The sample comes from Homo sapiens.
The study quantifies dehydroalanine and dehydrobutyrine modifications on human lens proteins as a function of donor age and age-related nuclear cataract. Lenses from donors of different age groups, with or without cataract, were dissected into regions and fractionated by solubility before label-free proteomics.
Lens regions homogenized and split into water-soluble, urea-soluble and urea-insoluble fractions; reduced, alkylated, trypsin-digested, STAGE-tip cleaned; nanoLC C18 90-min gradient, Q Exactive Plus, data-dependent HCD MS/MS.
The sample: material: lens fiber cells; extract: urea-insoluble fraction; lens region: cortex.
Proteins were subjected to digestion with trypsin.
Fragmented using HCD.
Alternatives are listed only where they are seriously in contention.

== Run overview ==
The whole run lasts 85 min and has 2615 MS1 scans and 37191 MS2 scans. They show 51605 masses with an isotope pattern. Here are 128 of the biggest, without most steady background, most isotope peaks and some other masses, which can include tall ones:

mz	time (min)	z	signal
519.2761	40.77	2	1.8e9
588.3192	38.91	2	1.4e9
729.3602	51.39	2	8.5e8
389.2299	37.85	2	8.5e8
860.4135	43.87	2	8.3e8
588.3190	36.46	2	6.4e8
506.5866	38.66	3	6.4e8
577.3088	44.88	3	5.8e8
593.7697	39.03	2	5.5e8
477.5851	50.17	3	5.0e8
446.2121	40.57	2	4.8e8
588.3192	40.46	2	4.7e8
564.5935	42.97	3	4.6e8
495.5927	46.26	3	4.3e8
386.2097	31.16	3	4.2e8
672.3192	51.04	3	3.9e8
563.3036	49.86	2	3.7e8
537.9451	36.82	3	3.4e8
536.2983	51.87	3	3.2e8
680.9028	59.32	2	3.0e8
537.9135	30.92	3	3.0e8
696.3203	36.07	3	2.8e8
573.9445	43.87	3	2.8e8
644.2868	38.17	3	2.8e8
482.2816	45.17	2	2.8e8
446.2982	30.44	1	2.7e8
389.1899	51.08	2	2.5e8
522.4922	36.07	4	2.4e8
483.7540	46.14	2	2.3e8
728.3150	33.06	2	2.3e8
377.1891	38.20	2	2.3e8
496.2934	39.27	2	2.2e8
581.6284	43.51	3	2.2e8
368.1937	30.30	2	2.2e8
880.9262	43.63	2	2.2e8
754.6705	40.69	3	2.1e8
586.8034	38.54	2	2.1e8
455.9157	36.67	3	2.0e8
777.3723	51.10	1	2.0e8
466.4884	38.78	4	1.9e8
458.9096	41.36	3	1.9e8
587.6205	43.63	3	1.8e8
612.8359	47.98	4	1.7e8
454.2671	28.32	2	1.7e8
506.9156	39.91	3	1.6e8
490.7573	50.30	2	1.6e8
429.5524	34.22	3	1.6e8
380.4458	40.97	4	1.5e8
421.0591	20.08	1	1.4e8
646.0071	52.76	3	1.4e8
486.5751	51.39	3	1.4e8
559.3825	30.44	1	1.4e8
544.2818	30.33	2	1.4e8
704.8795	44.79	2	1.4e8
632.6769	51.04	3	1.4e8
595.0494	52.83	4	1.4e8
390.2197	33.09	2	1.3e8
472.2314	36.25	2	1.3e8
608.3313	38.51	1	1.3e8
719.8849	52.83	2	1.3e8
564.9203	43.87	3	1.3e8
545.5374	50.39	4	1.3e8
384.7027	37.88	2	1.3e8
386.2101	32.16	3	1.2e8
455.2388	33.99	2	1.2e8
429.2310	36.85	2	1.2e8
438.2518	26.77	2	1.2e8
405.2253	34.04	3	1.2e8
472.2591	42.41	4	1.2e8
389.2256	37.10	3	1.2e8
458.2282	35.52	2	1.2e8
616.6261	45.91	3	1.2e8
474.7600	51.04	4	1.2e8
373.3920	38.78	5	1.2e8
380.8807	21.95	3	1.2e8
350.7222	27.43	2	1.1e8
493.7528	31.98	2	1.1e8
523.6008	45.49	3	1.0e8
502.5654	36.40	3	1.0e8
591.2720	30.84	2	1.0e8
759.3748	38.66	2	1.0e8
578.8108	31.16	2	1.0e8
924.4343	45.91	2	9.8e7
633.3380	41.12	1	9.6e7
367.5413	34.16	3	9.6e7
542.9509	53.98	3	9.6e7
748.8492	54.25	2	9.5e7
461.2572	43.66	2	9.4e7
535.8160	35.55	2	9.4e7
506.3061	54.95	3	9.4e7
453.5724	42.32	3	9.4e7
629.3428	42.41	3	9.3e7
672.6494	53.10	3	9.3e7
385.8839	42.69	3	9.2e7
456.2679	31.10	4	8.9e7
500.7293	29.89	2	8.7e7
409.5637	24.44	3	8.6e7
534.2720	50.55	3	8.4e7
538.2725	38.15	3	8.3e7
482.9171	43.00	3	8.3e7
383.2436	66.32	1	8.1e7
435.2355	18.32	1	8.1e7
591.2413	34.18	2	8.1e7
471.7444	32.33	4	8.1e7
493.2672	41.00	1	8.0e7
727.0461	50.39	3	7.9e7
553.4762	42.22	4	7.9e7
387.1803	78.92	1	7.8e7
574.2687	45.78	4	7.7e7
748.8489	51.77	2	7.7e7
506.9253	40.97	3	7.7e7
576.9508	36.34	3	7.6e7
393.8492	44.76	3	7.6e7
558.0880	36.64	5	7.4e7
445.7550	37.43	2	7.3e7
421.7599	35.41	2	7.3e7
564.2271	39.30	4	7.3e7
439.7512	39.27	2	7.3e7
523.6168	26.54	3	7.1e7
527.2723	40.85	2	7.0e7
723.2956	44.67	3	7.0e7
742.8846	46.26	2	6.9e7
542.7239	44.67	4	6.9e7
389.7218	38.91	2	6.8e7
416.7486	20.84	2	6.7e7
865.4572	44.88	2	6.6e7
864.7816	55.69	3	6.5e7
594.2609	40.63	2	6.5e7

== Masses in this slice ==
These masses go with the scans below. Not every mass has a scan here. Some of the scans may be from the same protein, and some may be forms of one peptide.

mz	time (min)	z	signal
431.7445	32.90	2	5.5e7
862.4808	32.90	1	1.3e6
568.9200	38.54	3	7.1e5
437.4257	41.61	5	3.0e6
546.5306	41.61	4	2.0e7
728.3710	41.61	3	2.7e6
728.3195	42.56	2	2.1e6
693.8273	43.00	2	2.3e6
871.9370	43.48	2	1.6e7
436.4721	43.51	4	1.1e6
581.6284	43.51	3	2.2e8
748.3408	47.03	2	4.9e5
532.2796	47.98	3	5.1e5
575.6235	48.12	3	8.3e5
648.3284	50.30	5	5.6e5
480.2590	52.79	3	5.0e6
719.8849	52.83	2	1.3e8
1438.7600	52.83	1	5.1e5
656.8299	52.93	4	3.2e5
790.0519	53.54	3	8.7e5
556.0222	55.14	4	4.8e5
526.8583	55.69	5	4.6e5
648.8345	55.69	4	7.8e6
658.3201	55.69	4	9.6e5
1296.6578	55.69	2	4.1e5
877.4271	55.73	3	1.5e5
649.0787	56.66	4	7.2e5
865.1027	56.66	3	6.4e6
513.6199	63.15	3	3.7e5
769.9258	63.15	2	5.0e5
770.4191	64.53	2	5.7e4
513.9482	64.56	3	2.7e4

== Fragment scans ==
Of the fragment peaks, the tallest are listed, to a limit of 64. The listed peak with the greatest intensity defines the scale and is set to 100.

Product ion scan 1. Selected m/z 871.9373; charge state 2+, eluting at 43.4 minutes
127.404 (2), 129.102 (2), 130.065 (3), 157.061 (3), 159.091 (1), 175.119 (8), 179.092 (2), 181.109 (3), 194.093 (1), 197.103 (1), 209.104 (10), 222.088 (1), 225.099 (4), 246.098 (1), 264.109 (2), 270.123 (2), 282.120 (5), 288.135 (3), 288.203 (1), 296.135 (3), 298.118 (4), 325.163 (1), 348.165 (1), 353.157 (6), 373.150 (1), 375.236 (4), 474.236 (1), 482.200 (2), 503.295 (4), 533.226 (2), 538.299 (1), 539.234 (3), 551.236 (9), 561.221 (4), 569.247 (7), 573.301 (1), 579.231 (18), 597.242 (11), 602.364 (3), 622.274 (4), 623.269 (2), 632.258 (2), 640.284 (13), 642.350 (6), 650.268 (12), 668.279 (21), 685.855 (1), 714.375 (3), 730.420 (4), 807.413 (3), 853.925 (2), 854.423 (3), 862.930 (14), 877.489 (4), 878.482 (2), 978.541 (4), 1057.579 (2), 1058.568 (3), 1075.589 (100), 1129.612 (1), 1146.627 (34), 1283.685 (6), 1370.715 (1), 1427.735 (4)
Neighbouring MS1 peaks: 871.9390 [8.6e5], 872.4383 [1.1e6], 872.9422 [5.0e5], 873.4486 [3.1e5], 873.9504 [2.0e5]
Ranked matches:
1) EWGSHAPTFQVQSIR | almost certain
Source protein: Beta-crystallin A4 (CRYBA4, P53673)
Fragment annotation:
y1: 175.12
y2: 288.20
y3: 375.24
y4: 503.30
y5: 602.36
y6: 730.42
y7: 877.49
y8: 978.54
y9: 1075.59
y9^2+: 538.30
y10: 1146.63
y11: 1283.69
y11^2+: 642.35
y12: 1370.72
y13: 1427.74
y13^2+: 714.38
y14^2+: 807.41
b3: 373.15
b5: 597.24
b6: 668.28
y9-H2O: 1057.58
y9-NH3: 1058.57
b2-H2O: 298.12
b5-H2O: 579.23
b6-H2O: 650.27
a2: 288.14
a5: 569.25
a6: 640.28
prec-H2O^2+: 862.93
HA-CO internal: 181.11
SH-CO internal: 197.10
HA internal: 209.10
SH internal: 225.10
GSH-H2O internal: 264.11
GSH internal: 282.12
SHA internal: 296.14
GSHA internal: 353.16
PTFQ internal: 474.24
PTFQV internal: 573.30
imm(W): 159.09

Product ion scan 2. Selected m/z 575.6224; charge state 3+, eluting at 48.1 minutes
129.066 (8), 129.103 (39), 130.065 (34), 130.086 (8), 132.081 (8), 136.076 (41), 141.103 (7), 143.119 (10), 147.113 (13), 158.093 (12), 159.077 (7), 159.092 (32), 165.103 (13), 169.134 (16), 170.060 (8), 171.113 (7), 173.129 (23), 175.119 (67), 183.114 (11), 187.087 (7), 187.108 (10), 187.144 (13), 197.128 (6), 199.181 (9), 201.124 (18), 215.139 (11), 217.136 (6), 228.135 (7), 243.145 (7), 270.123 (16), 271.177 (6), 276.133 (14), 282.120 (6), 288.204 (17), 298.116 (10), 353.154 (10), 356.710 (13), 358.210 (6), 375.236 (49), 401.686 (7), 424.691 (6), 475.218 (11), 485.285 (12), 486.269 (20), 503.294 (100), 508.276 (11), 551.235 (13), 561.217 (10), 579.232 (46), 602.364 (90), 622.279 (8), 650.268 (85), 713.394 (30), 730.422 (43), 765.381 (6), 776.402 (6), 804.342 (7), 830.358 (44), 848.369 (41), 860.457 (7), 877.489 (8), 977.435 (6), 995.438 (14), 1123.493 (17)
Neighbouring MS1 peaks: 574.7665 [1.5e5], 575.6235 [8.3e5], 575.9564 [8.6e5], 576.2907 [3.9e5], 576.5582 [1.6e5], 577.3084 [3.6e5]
Relative to scan 1, the neutral mass is about 18.01 Da lighter. The peaks in common include that scan's y1, y2, y3, y4, y5, y6 and y7. Moved by the same mass: that scan's b5 to 579.23, b6 to 650.27.
Ranked matches:
1) E(-h2o)WGSHAPTFQVQSIR | about even
2) EWGS(-h2o)HAPTFQVQSIR | less likely
The site of the modification is ambiguous.
Source protein: Beta-crystallin A4 (CRYBA4, P53673)
Fragment annotation for the leading candidate:
y1: 175.12
y2: 288.20
y3: 375.24
y4: 503.29
y5: 602.36
y6: 730.42
y7: 877.49
b2: 298.12
b5: 579.23
b6: 650.27
b8: 848.37
b8^2+: 424.69
b9: 995.44
b10: 1123.49
y1-NH3: 158.09
y2-NH3: 271.18
y3-NH3: 358.21
y4-H2O: 485.29
y4-NH3: 486.27
y4-H2O^2+: 243.15
y6-NH3: 713.39
y6-H2O^2+: 356.71
y7-NH3: 860.46
b5-H2O: 561.22
b8-H2O: 830.36
b9-H2O: 977.44
a2: 270.12
a5: 551.24
SI-CO internal: 173.13
SI-H2O internal: 183.11
SI internal: 201.12
QV internal: 228.14
FQ internal: 276.13
GSH internal: 282.12
GSHA internal: 353.15
imm(W): 159.09

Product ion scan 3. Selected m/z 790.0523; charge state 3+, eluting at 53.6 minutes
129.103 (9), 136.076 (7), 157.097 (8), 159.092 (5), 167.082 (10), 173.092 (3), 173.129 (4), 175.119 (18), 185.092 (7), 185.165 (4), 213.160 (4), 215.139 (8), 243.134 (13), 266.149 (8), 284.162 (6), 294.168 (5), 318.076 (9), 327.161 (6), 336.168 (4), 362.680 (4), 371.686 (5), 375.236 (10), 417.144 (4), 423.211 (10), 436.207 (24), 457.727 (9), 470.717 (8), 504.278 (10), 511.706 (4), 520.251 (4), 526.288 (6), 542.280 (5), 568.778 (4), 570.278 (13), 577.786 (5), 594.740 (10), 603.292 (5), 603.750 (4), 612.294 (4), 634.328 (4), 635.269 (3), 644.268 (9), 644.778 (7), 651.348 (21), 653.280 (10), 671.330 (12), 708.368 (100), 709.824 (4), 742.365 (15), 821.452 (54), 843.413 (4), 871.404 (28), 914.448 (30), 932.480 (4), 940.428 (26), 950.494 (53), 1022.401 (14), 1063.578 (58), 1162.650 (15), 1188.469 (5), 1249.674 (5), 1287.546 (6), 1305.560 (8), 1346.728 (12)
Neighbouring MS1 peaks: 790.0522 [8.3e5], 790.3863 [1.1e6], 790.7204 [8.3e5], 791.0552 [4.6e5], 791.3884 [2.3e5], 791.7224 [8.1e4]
Ranked matches:
1) RHEFTAEC(triox)PSVLELGFETVR | highly likely
Source protein: Beta-crystallin A4 (CRYBA4, P53673)
Fragment annotation:
y1: 175.12
y3: 375.24
y4: 504.28
y5: 651.35
y6: 708.37
y7: 821.45
y8: 950.49
y9: 1063.58
y10: 1162.65
y11: 1249.67
y12: 1346.73
b2: 294.17
b3: 423.21
b4: 570.28
b5: 671.33
b5^2+: 336.17
b6: 742.37
b6^2+: 371.69
b7: 871.40
b7^2+: 436.21
b8: 1022.40
b8^2+: 511.71
b10^2+: 603.75
b11: 1305.56
b11^2+: 653.28
b12^2+: 709.82
y8-H2O: 932.48
b5-H2O^2+: 327.16
b6-H2O^2+: 362.68
b10-H2O: 1188.47
b10-H2O^2+: 594.74
b11-H2O: 1287.55
a7: 843.41
PS-CO internal: 157.10
PS-H2O internal: 167.08
TA internal: 173.09
PS internal: 185.09
VL-CO internal: 185.17
VL internal: 213.16
LE-CO internal: 215.14
LE internal: 243.13
PSV-H2O internal: 266.15
PSV internal: 284.16
PSVLE internal: 526.29

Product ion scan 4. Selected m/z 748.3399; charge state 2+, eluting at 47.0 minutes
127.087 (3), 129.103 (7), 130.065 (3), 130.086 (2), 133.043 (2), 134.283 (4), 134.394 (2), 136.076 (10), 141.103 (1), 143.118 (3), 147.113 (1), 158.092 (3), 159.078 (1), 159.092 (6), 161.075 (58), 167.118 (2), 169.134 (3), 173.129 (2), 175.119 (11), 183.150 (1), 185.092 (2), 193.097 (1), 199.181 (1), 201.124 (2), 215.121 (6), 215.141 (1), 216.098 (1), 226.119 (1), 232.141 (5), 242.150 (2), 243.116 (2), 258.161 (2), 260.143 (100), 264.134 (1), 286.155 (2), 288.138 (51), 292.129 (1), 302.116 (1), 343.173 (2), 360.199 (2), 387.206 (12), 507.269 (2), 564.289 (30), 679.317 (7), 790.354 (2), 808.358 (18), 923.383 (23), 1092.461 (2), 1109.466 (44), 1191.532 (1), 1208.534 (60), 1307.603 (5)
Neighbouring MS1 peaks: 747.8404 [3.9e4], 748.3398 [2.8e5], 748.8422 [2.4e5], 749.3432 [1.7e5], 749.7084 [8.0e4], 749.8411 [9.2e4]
Ranked matches:
1) (cam)-MVVWDEDGFQGR | more likely than not
2) M(cam)VVWDEDGFQGR | less likely
The site of the modification is ambiguous.
Source protein: Beta-crystallin A4 (CRYBA4, P53673)
Fragment annotation for the leading candidate:
y1: 175.12
y2: 232.14
y3: 360.20
y4: 507.27
y5: 564.29
y6: 679.32
y7: 808.36
y8: 923.38
y9: 1109.47
y10: 1208.53
y11: 1307.60
b2: 288.14
b3: 387.21
y1-NH3: 158.09
y3-NH3: 343.17
y7-H2O: 790.35
a1: 161.08
a2: 260.14
VW-CO internal: 258.16
VW internal: 286.16
WD internal: 302.12
imm(W): 159.09

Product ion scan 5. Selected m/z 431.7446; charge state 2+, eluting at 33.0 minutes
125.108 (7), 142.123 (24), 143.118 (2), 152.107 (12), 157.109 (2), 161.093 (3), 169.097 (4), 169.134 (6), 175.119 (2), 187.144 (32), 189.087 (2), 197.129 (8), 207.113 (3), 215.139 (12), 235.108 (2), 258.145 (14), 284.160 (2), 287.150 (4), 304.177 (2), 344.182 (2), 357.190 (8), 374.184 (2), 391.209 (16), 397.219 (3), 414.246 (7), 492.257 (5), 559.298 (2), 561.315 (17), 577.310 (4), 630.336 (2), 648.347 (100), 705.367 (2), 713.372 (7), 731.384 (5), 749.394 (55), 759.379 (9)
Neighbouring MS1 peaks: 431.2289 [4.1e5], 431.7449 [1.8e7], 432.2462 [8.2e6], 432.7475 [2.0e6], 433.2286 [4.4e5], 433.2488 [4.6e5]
Ranked matches:
1) LTSFRPAA | almost certain
Source protein: Beta-crystallin A4 (CRYBA4, P53673)
Fragment annotation:
y2: 161.09
y3: 258.15
y4: 414.25
y5: 561.32
y6: 648.35
y7: 749.39
b2: 215.14
y4-NH3: 397.22
y6-H2O: 630.34
y7-H2O: 731.38
b2-H2O: 197.13
b3-H2O: 284.16
a2: 187.14
PA internal: 169.10
TS internal: 189.09
SF-CO internal: 207.11
SF internal: 235.11
FR internal: 304.18
SFR internal: 391.21
TSFR internal: 492.26

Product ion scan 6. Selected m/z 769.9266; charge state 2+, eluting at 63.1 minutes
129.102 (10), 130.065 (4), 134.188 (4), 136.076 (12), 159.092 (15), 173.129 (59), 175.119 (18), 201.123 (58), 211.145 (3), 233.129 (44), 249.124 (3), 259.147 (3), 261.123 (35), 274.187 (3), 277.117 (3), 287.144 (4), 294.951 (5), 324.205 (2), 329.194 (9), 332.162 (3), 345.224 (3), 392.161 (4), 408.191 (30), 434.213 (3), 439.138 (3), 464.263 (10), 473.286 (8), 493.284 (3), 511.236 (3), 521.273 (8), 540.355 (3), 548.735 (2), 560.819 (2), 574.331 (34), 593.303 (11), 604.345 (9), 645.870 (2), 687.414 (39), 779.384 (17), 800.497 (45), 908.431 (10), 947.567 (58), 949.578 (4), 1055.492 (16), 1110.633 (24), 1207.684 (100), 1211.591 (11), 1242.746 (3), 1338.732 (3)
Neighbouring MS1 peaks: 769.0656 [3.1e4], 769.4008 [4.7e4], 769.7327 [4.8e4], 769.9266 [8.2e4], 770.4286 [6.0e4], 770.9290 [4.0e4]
Ranked matches:
1) SLMPYFLLTQAVR | almost certain
Source protein: 26S proteasome non-ATPase regulatory subunit 3 (PSMD3, O43242)
Fragment annotation:
y1: 175.12
y2: 274.19
y3: 345.22
y4: 473.29
y5: 574.33
y6: 687.41
y7: 800.50
y8: 947.57
y9: 1110.63
y10: 1207.68
y10^2+: 604.35
y11: 1338.73
b2: 201.12
b3: 332.16
a2: 173.13
PY-CO internal: 233.13
PY internal: 261.12
MPY internal: 392.16
PYF internal: 408.19
PYFL internal: 521.27
imm(Y): 136.08

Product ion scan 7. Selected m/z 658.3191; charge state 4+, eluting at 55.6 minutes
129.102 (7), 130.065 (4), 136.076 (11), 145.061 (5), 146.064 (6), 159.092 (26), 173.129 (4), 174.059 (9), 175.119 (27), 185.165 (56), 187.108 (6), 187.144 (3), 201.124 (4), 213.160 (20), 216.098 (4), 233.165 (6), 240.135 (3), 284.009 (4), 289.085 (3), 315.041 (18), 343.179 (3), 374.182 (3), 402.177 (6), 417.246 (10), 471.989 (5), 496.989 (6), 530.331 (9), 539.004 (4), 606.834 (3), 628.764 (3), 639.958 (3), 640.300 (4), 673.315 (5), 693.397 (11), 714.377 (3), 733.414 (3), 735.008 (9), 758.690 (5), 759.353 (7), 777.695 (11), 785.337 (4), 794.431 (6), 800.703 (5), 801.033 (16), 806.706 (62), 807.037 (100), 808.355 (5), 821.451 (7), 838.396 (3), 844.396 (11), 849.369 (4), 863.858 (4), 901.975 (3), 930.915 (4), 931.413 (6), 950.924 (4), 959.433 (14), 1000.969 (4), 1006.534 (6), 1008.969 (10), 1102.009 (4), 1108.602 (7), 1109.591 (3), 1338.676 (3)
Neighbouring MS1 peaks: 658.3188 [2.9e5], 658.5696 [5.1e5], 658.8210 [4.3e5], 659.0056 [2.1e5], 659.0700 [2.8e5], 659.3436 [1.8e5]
Ranked matches:
1) VLSGAWVGFEHAGFQGQQYILER with a calcium ion in place of two protons (+37.947 Da) (unlocalised) | highly likely
Source protein: Beta-crystallin A4 (CRYBA4, P53673)
Fragment annotation:
y1: 175.12
y3: 417.25
y4: 530.33
y5: 693.40
y6: 821.45
y8: 1006.53
y11: 1338.68
y15^2+: 930.92
y16^2+: 959.43
y16^3+: 639.96
y17^2+: 1008.97
y18^2+: 1102.01
y18^3+: 735.01
y19^3+: 758.69
y20^3+: 777.70
y21^3+: 806.71
y22^3+: 844.40
b2: 213.16
y16-NH3^2+: 950.92
a2: 185.17
SG internal: 145.06
LS-CO internal: 173.13
LS internal: 201.12
SGA internal: 216.10
WVG internal: 343.18
SGAW internal: 402.18
imm(Y): 136.08
imm(W): 159.09
y21^3+ M+1: 807.04
y15^2+ M+1: 931.41

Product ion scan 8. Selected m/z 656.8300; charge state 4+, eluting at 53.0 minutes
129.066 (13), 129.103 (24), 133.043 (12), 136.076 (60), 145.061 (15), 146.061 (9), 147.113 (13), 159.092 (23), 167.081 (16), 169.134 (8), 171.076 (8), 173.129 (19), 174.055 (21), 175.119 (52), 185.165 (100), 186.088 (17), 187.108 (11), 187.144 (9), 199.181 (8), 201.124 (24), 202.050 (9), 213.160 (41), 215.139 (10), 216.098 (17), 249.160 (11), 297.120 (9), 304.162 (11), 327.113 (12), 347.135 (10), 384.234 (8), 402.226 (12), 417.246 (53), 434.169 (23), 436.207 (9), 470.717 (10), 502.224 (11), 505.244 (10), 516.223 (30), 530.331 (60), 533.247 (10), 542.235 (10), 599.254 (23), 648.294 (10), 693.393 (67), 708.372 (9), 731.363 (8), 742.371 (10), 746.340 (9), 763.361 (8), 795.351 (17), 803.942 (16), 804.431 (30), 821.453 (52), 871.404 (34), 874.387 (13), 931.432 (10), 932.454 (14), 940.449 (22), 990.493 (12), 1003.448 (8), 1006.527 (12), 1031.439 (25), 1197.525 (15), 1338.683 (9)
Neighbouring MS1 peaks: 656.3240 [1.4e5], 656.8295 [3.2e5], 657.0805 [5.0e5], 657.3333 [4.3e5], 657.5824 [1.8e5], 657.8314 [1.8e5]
Ranked matches:
1) VLSGAW(diox)VGFEHAGFQGQQYILER | less likely
Source protein: Beta-crystallin A4 (CRYBA4, P53673), if the peptide is right
Fragment annotation:
y1: 175.12
y2: 304.16
y3: 417.25
y4: 530.33
y5: 693.39
y6: 821.45
y8: 1006.53
y11: 1338.68
b2: 213.16
y6-NH3: 804.43
y6-H2O^2+: 402.23
a2: 185.17
GA internal: 129.07
SG internal: 145.06
LS-CO internal: 173.13
QG internal: 186.09
LS internal: 201.12
SGA internal: 216.10
GAW(diox) internal: 347.14
SGAW(diox) internal: 434.17
imm(Y): 136.08
imm(W): 159.09

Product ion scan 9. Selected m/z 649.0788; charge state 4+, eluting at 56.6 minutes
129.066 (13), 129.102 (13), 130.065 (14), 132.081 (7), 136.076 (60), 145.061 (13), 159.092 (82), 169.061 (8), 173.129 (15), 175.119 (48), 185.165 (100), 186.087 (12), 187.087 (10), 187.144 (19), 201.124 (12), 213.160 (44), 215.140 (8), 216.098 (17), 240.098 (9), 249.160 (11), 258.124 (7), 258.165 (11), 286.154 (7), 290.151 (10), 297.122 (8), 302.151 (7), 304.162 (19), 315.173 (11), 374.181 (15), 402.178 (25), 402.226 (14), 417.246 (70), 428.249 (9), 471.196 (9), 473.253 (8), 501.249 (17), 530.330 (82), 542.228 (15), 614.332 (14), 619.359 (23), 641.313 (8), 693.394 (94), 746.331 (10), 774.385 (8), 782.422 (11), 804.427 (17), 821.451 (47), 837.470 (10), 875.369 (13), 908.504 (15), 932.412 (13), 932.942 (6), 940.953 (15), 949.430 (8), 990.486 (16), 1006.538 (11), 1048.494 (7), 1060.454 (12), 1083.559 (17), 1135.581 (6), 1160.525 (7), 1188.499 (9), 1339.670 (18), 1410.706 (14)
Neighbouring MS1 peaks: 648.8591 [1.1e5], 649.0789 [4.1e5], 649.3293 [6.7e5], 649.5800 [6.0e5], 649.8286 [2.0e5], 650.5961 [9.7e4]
Relative to scan 7, this peptide measures about 36.96 Da lighter. Shared peaks include that scan's b2, y1, y3, y4, y5, y6 and y8. Moved by the same mass, divided by the ion's charge: scan 7's y16^2+ to 940.95, y17^2+ to 990.49.
Ranked matches:
1) VLSGAWVGFEHAGFQ(deam)GQQYILER | highly likely
Source protein: Beta-crystallin A4 (CRYBA4, P53673)
Fragment annotation:
y1: 175.12
y2: 304.16
y3: 417.25
y4: 530.33
y5: 693.39
y6: 821.45
y8: 1006.54
y9: 1135.58
y11: 1339.67
y12: 1410.71
y13^2+: 774.39
y16^2+: 940.95
y17^2+: 990.49
b2: 213.16
b5: 428.25
b6: 614.33
y2-H2O: 286.15
y6-NH3: 804.43
y6-H2O^2+: 402.23
a2: 185.17
GA internal: 129.07
SG internal: 145.06
LS-CO internal: 173.13
GQ internal: 186.09
LS internal: 201.12
SGA internal: 216.10
AW internal: 258.12
SGAW internal: 402.18
GFEH internal: 471.20
imm(Y): 136.08
imm(W): 159.09

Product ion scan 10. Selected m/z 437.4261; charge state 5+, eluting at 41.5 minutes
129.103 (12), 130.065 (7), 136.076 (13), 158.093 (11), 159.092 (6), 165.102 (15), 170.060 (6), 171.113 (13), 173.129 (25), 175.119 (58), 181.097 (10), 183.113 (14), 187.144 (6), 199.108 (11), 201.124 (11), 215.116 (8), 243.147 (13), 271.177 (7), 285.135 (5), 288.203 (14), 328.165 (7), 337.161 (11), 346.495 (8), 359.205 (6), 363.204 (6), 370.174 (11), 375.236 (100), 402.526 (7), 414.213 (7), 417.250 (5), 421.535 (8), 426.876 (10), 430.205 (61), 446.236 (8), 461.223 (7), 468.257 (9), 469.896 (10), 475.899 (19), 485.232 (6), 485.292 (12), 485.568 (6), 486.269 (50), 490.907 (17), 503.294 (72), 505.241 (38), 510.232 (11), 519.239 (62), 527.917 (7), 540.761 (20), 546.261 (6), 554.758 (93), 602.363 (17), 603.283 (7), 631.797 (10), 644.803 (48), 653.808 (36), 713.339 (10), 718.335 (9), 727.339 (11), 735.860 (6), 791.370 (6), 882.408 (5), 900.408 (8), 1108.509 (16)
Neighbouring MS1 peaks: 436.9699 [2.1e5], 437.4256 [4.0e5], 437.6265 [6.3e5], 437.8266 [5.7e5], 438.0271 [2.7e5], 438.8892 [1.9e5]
Compared with scan 1, the neutral mass is about 440.23 Da heavier. Recurring here: scan 1's y1, y2, y3, y4 and y5. Shifted by that mass: scan 1's b6 to 1108.51 (b9 here).
Ranked matches:
1) HFREWGSHAPTFQVQSIR | almost certain
Source protein: Beta-crystallin A4 (CRYBA4, P53673)
Fragment annotation:
y1: 175.12
y2: 288.20
y3: 375.24
y4: 503.29
y5: 602.36
b2: 285.14
b7: 900.41
b8^2+: 519.24
b8^3+: 346.50
b9: 1108.51
b9^2+: 554.76
b9^3+: 370.17
b10^2+: 603.28
b10^3+: 402.53
b11^2+: 653.81
b12^2+: 727.34
b12^3+: 485.23
b13^2+: 791.37
b13^3+: 527.92
y1-NH3: 158.09
y2-NH3: 271.18
y4-NH3: 486.27
y4-H2O^2+: 243.15
b7-H2O: 882.41
b8-H2O^2+: 510.23
b11-H2O^2+: 644.80
b12-H2O^2+: 718.34
PT-CO internal: 171.11
SI-CO internal: 173.13
PT-H2O internal: 181.10
SI-H2O internal: 183.11
PT internal: 199.11
SI internal: 201.12
imm(W): 159.09
b12^3+ M+1: 485.57

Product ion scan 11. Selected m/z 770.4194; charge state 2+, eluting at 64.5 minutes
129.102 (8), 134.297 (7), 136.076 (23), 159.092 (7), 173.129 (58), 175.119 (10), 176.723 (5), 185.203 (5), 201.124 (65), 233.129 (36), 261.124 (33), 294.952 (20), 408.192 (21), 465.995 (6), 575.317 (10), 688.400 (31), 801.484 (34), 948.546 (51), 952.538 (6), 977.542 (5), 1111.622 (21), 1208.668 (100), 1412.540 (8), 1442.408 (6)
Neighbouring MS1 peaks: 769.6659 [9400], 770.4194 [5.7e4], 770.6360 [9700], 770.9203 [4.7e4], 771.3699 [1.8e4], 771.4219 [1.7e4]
Relative to scan 6, the neutral mass is about 0.99 Da heavier. Recurring here: that scan's b2 and y1. Moved by the same mass: scan 6's y5 to 575.32, y6 to 688.40, y7 to 801.48, y8 to 948.55, y9 to 1111.62.
Ranked matches:
1) SLMPYFLLTQ(deam)AVR | highly likely
Source protein: 26S proteasome non-ATPase regulatory subunit 3 (PSMD3, O43242)
Fragment annotation:
y1: 175.12
y5: 575.32
y6: 688.40
y7: 801.48
y8: 948.55
y9: 1111.62
y10: 1208.67
b2: 201.12
a2: 173.13
PY-CO internal: 233.13
PY internal: 261.12
PYF internal: 408.19
imm(Y): 136.08

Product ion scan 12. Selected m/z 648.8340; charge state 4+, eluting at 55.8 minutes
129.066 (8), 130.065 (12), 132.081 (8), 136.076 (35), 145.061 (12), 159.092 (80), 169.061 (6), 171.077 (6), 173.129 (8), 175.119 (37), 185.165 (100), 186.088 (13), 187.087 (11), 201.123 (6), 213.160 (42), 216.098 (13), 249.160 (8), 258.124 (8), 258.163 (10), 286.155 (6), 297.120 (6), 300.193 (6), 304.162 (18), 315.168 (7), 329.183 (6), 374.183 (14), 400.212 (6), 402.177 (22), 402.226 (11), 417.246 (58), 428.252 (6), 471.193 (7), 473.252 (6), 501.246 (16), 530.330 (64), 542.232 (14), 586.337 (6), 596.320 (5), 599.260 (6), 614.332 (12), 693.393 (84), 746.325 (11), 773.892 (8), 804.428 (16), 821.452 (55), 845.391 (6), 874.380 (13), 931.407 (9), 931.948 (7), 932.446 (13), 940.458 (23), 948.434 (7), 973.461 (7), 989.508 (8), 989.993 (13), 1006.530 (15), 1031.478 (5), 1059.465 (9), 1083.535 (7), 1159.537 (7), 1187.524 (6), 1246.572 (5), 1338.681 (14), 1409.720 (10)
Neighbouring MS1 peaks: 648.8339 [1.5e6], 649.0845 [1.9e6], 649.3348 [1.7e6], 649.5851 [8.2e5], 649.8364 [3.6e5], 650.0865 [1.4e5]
Against scan 9, the neutral mass is about 0.98 Da lighter. Recurring here: scan 9's b6, y1, y2, y3, y4, y5, y6 and y8. Moved by the same mass, divided by the ion's charge: scan 9's y11 to 1338.68, y12 to 1409.72, y13^2+ to 773.89, y16^2+ to 940.46, y17^2+ to 989.99.
Ranked matches:
1) VLSGAWVGFEHAGFQGQQYILER | almost certain
Source protein: Beta-crystallin A4 (CRYBA4, P53673)
Fragment annotation:
y1: 175.12
y2: 304.16
y3: 417.25
y4: 530.33
y5: 693.39
y6: 821.45
y8: 1006.53
y11: 1338.68
y12: 1409.72
y13^2+: 773.89
y16^2+: 940.46
y17^2+: 989.99
b2: 213.16
b3: 300.19
b5: 428.25
b6: 614.33
y2-H2O: 286.16
y6-NH3: 804.43
y6-H2O^2+: 402.23
y8-NH3: 989.51
y16-NH3^2+: 931.95
b6-H2O: 596.32
a2: 185.17
a6: 586.34
GA internal: 129.07
SG internal: 145.06
LS-CO internal: 173.13
QG internal: 186.09
LS internal: 201.12
SGA internal: 216.10
AW internal: 258.12
LSGA internal: 329.18
SGAW internal: 402.18
imm(Y): 136.08
imm(W): 159.09
y16-NH3^2+ M+1: 932.45

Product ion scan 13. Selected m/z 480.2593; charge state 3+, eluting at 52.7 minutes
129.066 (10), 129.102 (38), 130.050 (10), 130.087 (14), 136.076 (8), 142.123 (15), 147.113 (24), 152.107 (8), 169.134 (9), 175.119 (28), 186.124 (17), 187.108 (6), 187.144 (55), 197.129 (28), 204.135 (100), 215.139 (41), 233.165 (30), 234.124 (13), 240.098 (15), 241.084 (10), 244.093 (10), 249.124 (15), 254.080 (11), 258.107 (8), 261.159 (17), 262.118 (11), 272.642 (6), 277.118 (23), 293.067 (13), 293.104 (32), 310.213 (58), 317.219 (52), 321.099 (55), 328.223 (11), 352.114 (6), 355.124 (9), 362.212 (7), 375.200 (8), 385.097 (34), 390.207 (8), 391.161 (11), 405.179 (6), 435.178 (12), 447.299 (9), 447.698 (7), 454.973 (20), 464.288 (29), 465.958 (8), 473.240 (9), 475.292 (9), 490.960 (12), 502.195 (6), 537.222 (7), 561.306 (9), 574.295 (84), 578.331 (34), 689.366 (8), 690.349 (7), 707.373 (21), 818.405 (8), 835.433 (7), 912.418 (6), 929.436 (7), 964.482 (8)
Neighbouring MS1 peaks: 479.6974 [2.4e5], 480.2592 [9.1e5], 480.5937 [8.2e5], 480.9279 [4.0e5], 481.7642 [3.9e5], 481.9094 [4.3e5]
Ranked matches:
1) LTIFEQENFLGK | almost certain
Source protein: Beta-crystallin A4 (CRYBA4, P53673)
Fragment annotation:
y1: 147.11
y2: 204.14
y3: 317.22
y4: 464.29
y5: 578.33
y6: 707.37
y7: 835.43
y8: 964.48
b2: 215.14
b3: 328.22
b4: 475.29
y1-H2O: 129.10
y1-NH3: 130.09
y2-H2O: 186.12
y2-NH3: 187.11
y5-NH3: 561.31
y6-H2O: 689.37
y6-NH3: 690.35
y7-NH3: 818.41
b2-H2O: 197.13
b3-H2O: 310.21
a2: 187.14
a4: 447.30
IF-CO internal: 233.17
NF-CO internal: 234.12
EQ-H2O internal: 240.10
EN internal: 244.09
FE-CO internal: 249.12
EQ internal: 258.11
IF internal: 261.16
NF internal: 262.12
FE internal: 277.12
ENF internal: 391.16
FEQ internal: 405.18

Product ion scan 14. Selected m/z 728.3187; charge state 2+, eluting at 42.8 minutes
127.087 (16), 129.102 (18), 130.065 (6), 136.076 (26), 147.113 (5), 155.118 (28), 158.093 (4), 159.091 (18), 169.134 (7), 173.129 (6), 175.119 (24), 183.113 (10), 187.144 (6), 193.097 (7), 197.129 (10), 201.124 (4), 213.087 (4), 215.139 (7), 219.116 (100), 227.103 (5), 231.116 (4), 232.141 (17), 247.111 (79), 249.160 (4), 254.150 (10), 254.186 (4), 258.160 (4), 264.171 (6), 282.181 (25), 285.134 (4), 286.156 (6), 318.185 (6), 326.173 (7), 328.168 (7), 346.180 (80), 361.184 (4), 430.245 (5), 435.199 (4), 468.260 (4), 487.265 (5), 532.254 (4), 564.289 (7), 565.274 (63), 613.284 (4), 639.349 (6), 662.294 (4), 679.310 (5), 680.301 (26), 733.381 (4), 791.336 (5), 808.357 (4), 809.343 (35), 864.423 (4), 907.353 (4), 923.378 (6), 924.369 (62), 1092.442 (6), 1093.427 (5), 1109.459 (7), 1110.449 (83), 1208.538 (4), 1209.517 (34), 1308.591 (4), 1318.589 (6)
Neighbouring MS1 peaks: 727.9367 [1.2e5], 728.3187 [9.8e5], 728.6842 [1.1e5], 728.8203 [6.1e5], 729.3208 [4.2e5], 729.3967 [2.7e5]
Ranked matches:
1) M(ox)VVWDEDGFQ(deam)GR | almost certain
Source protein: Beta-crystallin A4 (CRYBA4, P53673)
Fragment annotation:
y1: 175.12
y2: 232.14
y3: 361.18
y5: 565.27
y6: 680.30
y7: 809.34
y8: 924.37
y9: 1110.45
y10: 1209.52
y11: 1308.59
b2: 247.11
b3: 346.18
b4: 532.25
y1-NH3: 158.09
y6-H2O: 662.29
y7-H2O: 791.34
y9-H2O: 1092.44
y9-NH3: 1093.43
b2-CH4SO: 183.11
b3-CH4SO: 282.18
b3-H2O: 328.17
b4-CH4SO: 468.26
a2: 219.12
a3: 318.19
VW-CO internal: 258.16
VW internal: 286.16
imm(W): 159.09

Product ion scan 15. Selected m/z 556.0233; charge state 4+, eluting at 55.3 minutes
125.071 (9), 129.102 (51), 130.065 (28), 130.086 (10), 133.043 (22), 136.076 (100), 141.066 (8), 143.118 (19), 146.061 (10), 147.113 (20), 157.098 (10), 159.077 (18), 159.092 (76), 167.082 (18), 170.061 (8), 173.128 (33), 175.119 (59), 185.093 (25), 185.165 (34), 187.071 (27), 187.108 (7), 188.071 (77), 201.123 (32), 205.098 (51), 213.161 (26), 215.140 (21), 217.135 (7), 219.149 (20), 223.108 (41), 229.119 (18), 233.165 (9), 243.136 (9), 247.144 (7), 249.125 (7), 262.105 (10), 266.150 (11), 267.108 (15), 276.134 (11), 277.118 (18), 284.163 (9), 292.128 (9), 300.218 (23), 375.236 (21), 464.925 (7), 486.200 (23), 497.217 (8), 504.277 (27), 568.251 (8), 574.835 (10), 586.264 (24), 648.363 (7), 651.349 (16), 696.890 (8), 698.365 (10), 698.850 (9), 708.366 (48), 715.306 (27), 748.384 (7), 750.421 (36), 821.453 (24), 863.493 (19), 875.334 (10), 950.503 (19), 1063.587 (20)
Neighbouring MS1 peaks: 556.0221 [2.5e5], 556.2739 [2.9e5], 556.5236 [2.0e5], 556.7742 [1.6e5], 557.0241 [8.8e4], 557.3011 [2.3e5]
Against scan 3, the neutral mass is about 147.07 Da lighter. Recurring here: scan 3's y1, y3, y4, y5, y6, y7, y8 and y9. Shifted by that mass: that scan's b8 to 875.33 (b7 here).
Ranked matches:
1) HEFTAEC(cam)PSVLELGFETVR | almost certain
Source protein: Beta-crystallin A4 (CRYBA4, P53673)
Fragment annotation:
y1: 175.12
y3: 375.24
y4: 504.28
y5: 651.35
y6: 708.37
y7: 821.45
y8: 950.50
y9: 1063.59
b2: 267.11
b5: 586.26
b6: 715.31
b7: 875.33
b4-H2O: 497.22
b5-H2O: 568.25
PSV-H2O internal: 266.15
PSV internal: 284.16
imm(C(cam)): 133.04

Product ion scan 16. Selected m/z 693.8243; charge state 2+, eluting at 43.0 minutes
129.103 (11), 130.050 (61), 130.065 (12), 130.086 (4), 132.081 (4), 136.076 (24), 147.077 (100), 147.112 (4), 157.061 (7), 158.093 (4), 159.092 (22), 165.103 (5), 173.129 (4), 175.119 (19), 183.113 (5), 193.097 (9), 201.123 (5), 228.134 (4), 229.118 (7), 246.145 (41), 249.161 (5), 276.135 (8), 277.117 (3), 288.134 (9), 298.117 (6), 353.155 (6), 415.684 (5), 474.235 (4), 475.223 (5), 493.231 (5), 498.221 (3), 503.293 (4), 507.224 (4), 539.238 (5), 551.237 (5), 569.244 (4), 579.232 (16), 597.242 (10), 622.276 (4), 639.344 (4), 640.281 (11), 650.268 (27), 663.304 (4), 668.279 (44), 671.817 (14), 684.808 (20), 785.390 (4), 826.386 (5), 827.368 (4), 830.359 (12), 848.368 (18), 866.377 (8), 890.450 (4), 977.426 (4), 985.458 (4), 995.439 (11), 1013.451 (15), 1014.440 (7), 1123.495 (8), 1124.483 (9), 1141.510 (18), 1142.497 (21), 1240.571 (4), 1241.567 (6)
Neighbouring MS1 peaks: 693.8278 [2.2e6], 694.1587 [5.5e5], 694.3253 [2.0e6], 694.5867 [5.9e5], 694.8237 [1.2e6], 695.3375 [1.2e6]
Relative to scan 1, this peptide measures about 356.23 Da lighter. Shared peaks include scan 1's b5 and b6. Shifted by that mass: scan 1's y5 to 246.15 (y2 here).
Ranked matches:
1) EWGSHAPTFQVQ | almost certain
Source protein: Beta-crystallin A4 (CRYBA4, P53673)
Fragment annotation:
y1: 147.08
y2: 246.15
b5: 597.24
b6: 668.28
b8: 866.38
b9: 1013.45
b9^2+: 507.22
b10: 1141.51
b11: 1240.57
y1-NH3: 130.05
y2-H2O: 228.13
y2-NH3: 229.12
b2-H2O: 298.12
b5-H2O: 579.23
b6-H2O: 650.27
b8-H2O: 848.37
b9-H2O: 995.44
b9-H2O^2+: 498.22
b10-H2O: 1123.50
b10-NH3: 1124.48
a2: 288.13
a5: 569.24
a6: 640.28
a9: 985.46
FQ internal: 276.14
GSHA internal: 353.16
PTFQ internal: 474.24
imm(W): 159.09
b11 M+1: 1241.57

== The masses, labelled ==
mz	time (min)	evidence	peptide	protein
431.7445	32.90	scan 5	LTSFRPAA	CRYBA4
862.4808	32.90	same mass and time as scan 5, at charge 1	LTSFRPAA	CRYBA4
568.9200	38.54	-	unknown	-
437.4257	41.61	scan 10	HFREWGSHAPTFQVQSIR	CRYBA4
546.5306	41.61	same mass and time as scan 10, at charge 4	HFREWGSHAPTFQVQSIR	CRYBA4
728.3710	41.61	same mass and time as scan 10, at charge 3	HFREWGSHAPTFQVQSIR	CRYBA4
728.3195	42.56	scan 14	M(ox)VVWDEDGFQ(deam)GR	CRYBA4
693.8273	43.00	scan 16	EWGSHAPTFQVQ	CRYBA4
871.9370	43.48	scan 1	EWGSHAPTFQVQSIR	CRYBA4
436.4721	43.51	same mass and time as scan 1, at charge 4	EWGSHAPTFQVQSIR	CRYBA4
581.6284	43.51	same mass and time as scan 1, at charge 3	EWGSHAPTFQVQSIR	CRYBA4
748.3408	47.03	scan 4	(cam)-MVVWDEDGFQGR (site uncertain)	CRYBA4
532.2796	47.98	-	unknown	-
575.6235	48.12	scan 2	E(-h2o)WGSHAPTFQVQSIR (site uncertain)	CRYBA4
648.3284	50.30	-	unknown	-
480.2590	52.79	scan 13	LTIFEQENFLGK	CRYBA4
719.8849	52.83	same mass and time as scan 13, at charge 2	LTIFEQENFLGK	CRYBA4
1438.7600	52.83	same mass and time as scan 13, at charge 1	LTIFEQENFLGK	CRYBA4
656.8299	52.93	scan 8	VLSGAW(diox)VGFEHAGFQGQQYILER (only a guess)	CRYBA4, if the peptide is right
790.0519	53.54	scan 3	RHEFTAEC(triox)PSVLELGFETVR	CRYBA4
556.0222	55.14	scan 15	HEFTAEC(cam)PSVLELGFETVR	CRYBA4
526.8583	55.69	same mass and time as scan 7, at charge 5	VLSGAWVGFEHAGFQGQQYILER and a calcium ion in place of two protons (+37.947 Da), position not fixed by the fragments	CRYBA4
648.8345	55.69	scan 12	VLSGAWVGFEHAGFQGQQYILER	CRYBA4
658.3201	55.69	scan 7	VLSGAWVGFEHAGFQGQQYILER and a calcium ion in place of two protons (+37.947 Da), position not fixed by the fragments	CRYBA4
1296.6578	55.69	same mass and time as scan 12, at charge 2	VLSGAWVGFEHAGFQGQQYILER	CRYBA4
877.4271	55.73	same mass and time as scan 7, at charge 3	VLSGAWVGFEHAGFQGQQYILER with a calcium ion in place of two protons (+37.947 Da); the site is not settled	CRYBA4
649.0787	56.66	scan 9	VLSGAWVGFEHAGFQ(deam)GQQYILER	CRYBA4
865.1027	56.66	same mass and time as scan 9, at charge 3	VLSGAWVGFEHAGFQ(deam)GQQYILER	CRYBA4
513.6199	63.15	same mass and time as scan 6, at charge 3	SLMPYFLLTQAVR	PSMD3
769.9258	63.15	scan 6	SLMPYFLLTQAVR	PSMD3
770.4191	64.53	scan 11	SLMPYFLLTQ(deam)AVR	PSMD3
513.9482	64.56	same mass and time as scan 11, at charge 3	SLMPYFLLTQ(deam)AVR	PSMD3

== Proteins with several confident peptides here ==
- Scans 1, 2, 3, 4, 5, 7, 9, 10, 12, 13, 14, 15 and 16: 9 peptides of Beta-crystallin A4 (CRYBA4, P53673). These scans cover residues 14-45, 49-71, 91-98, 107-118 and 175-192 of its 196 residues. Scan 8 may belong here too.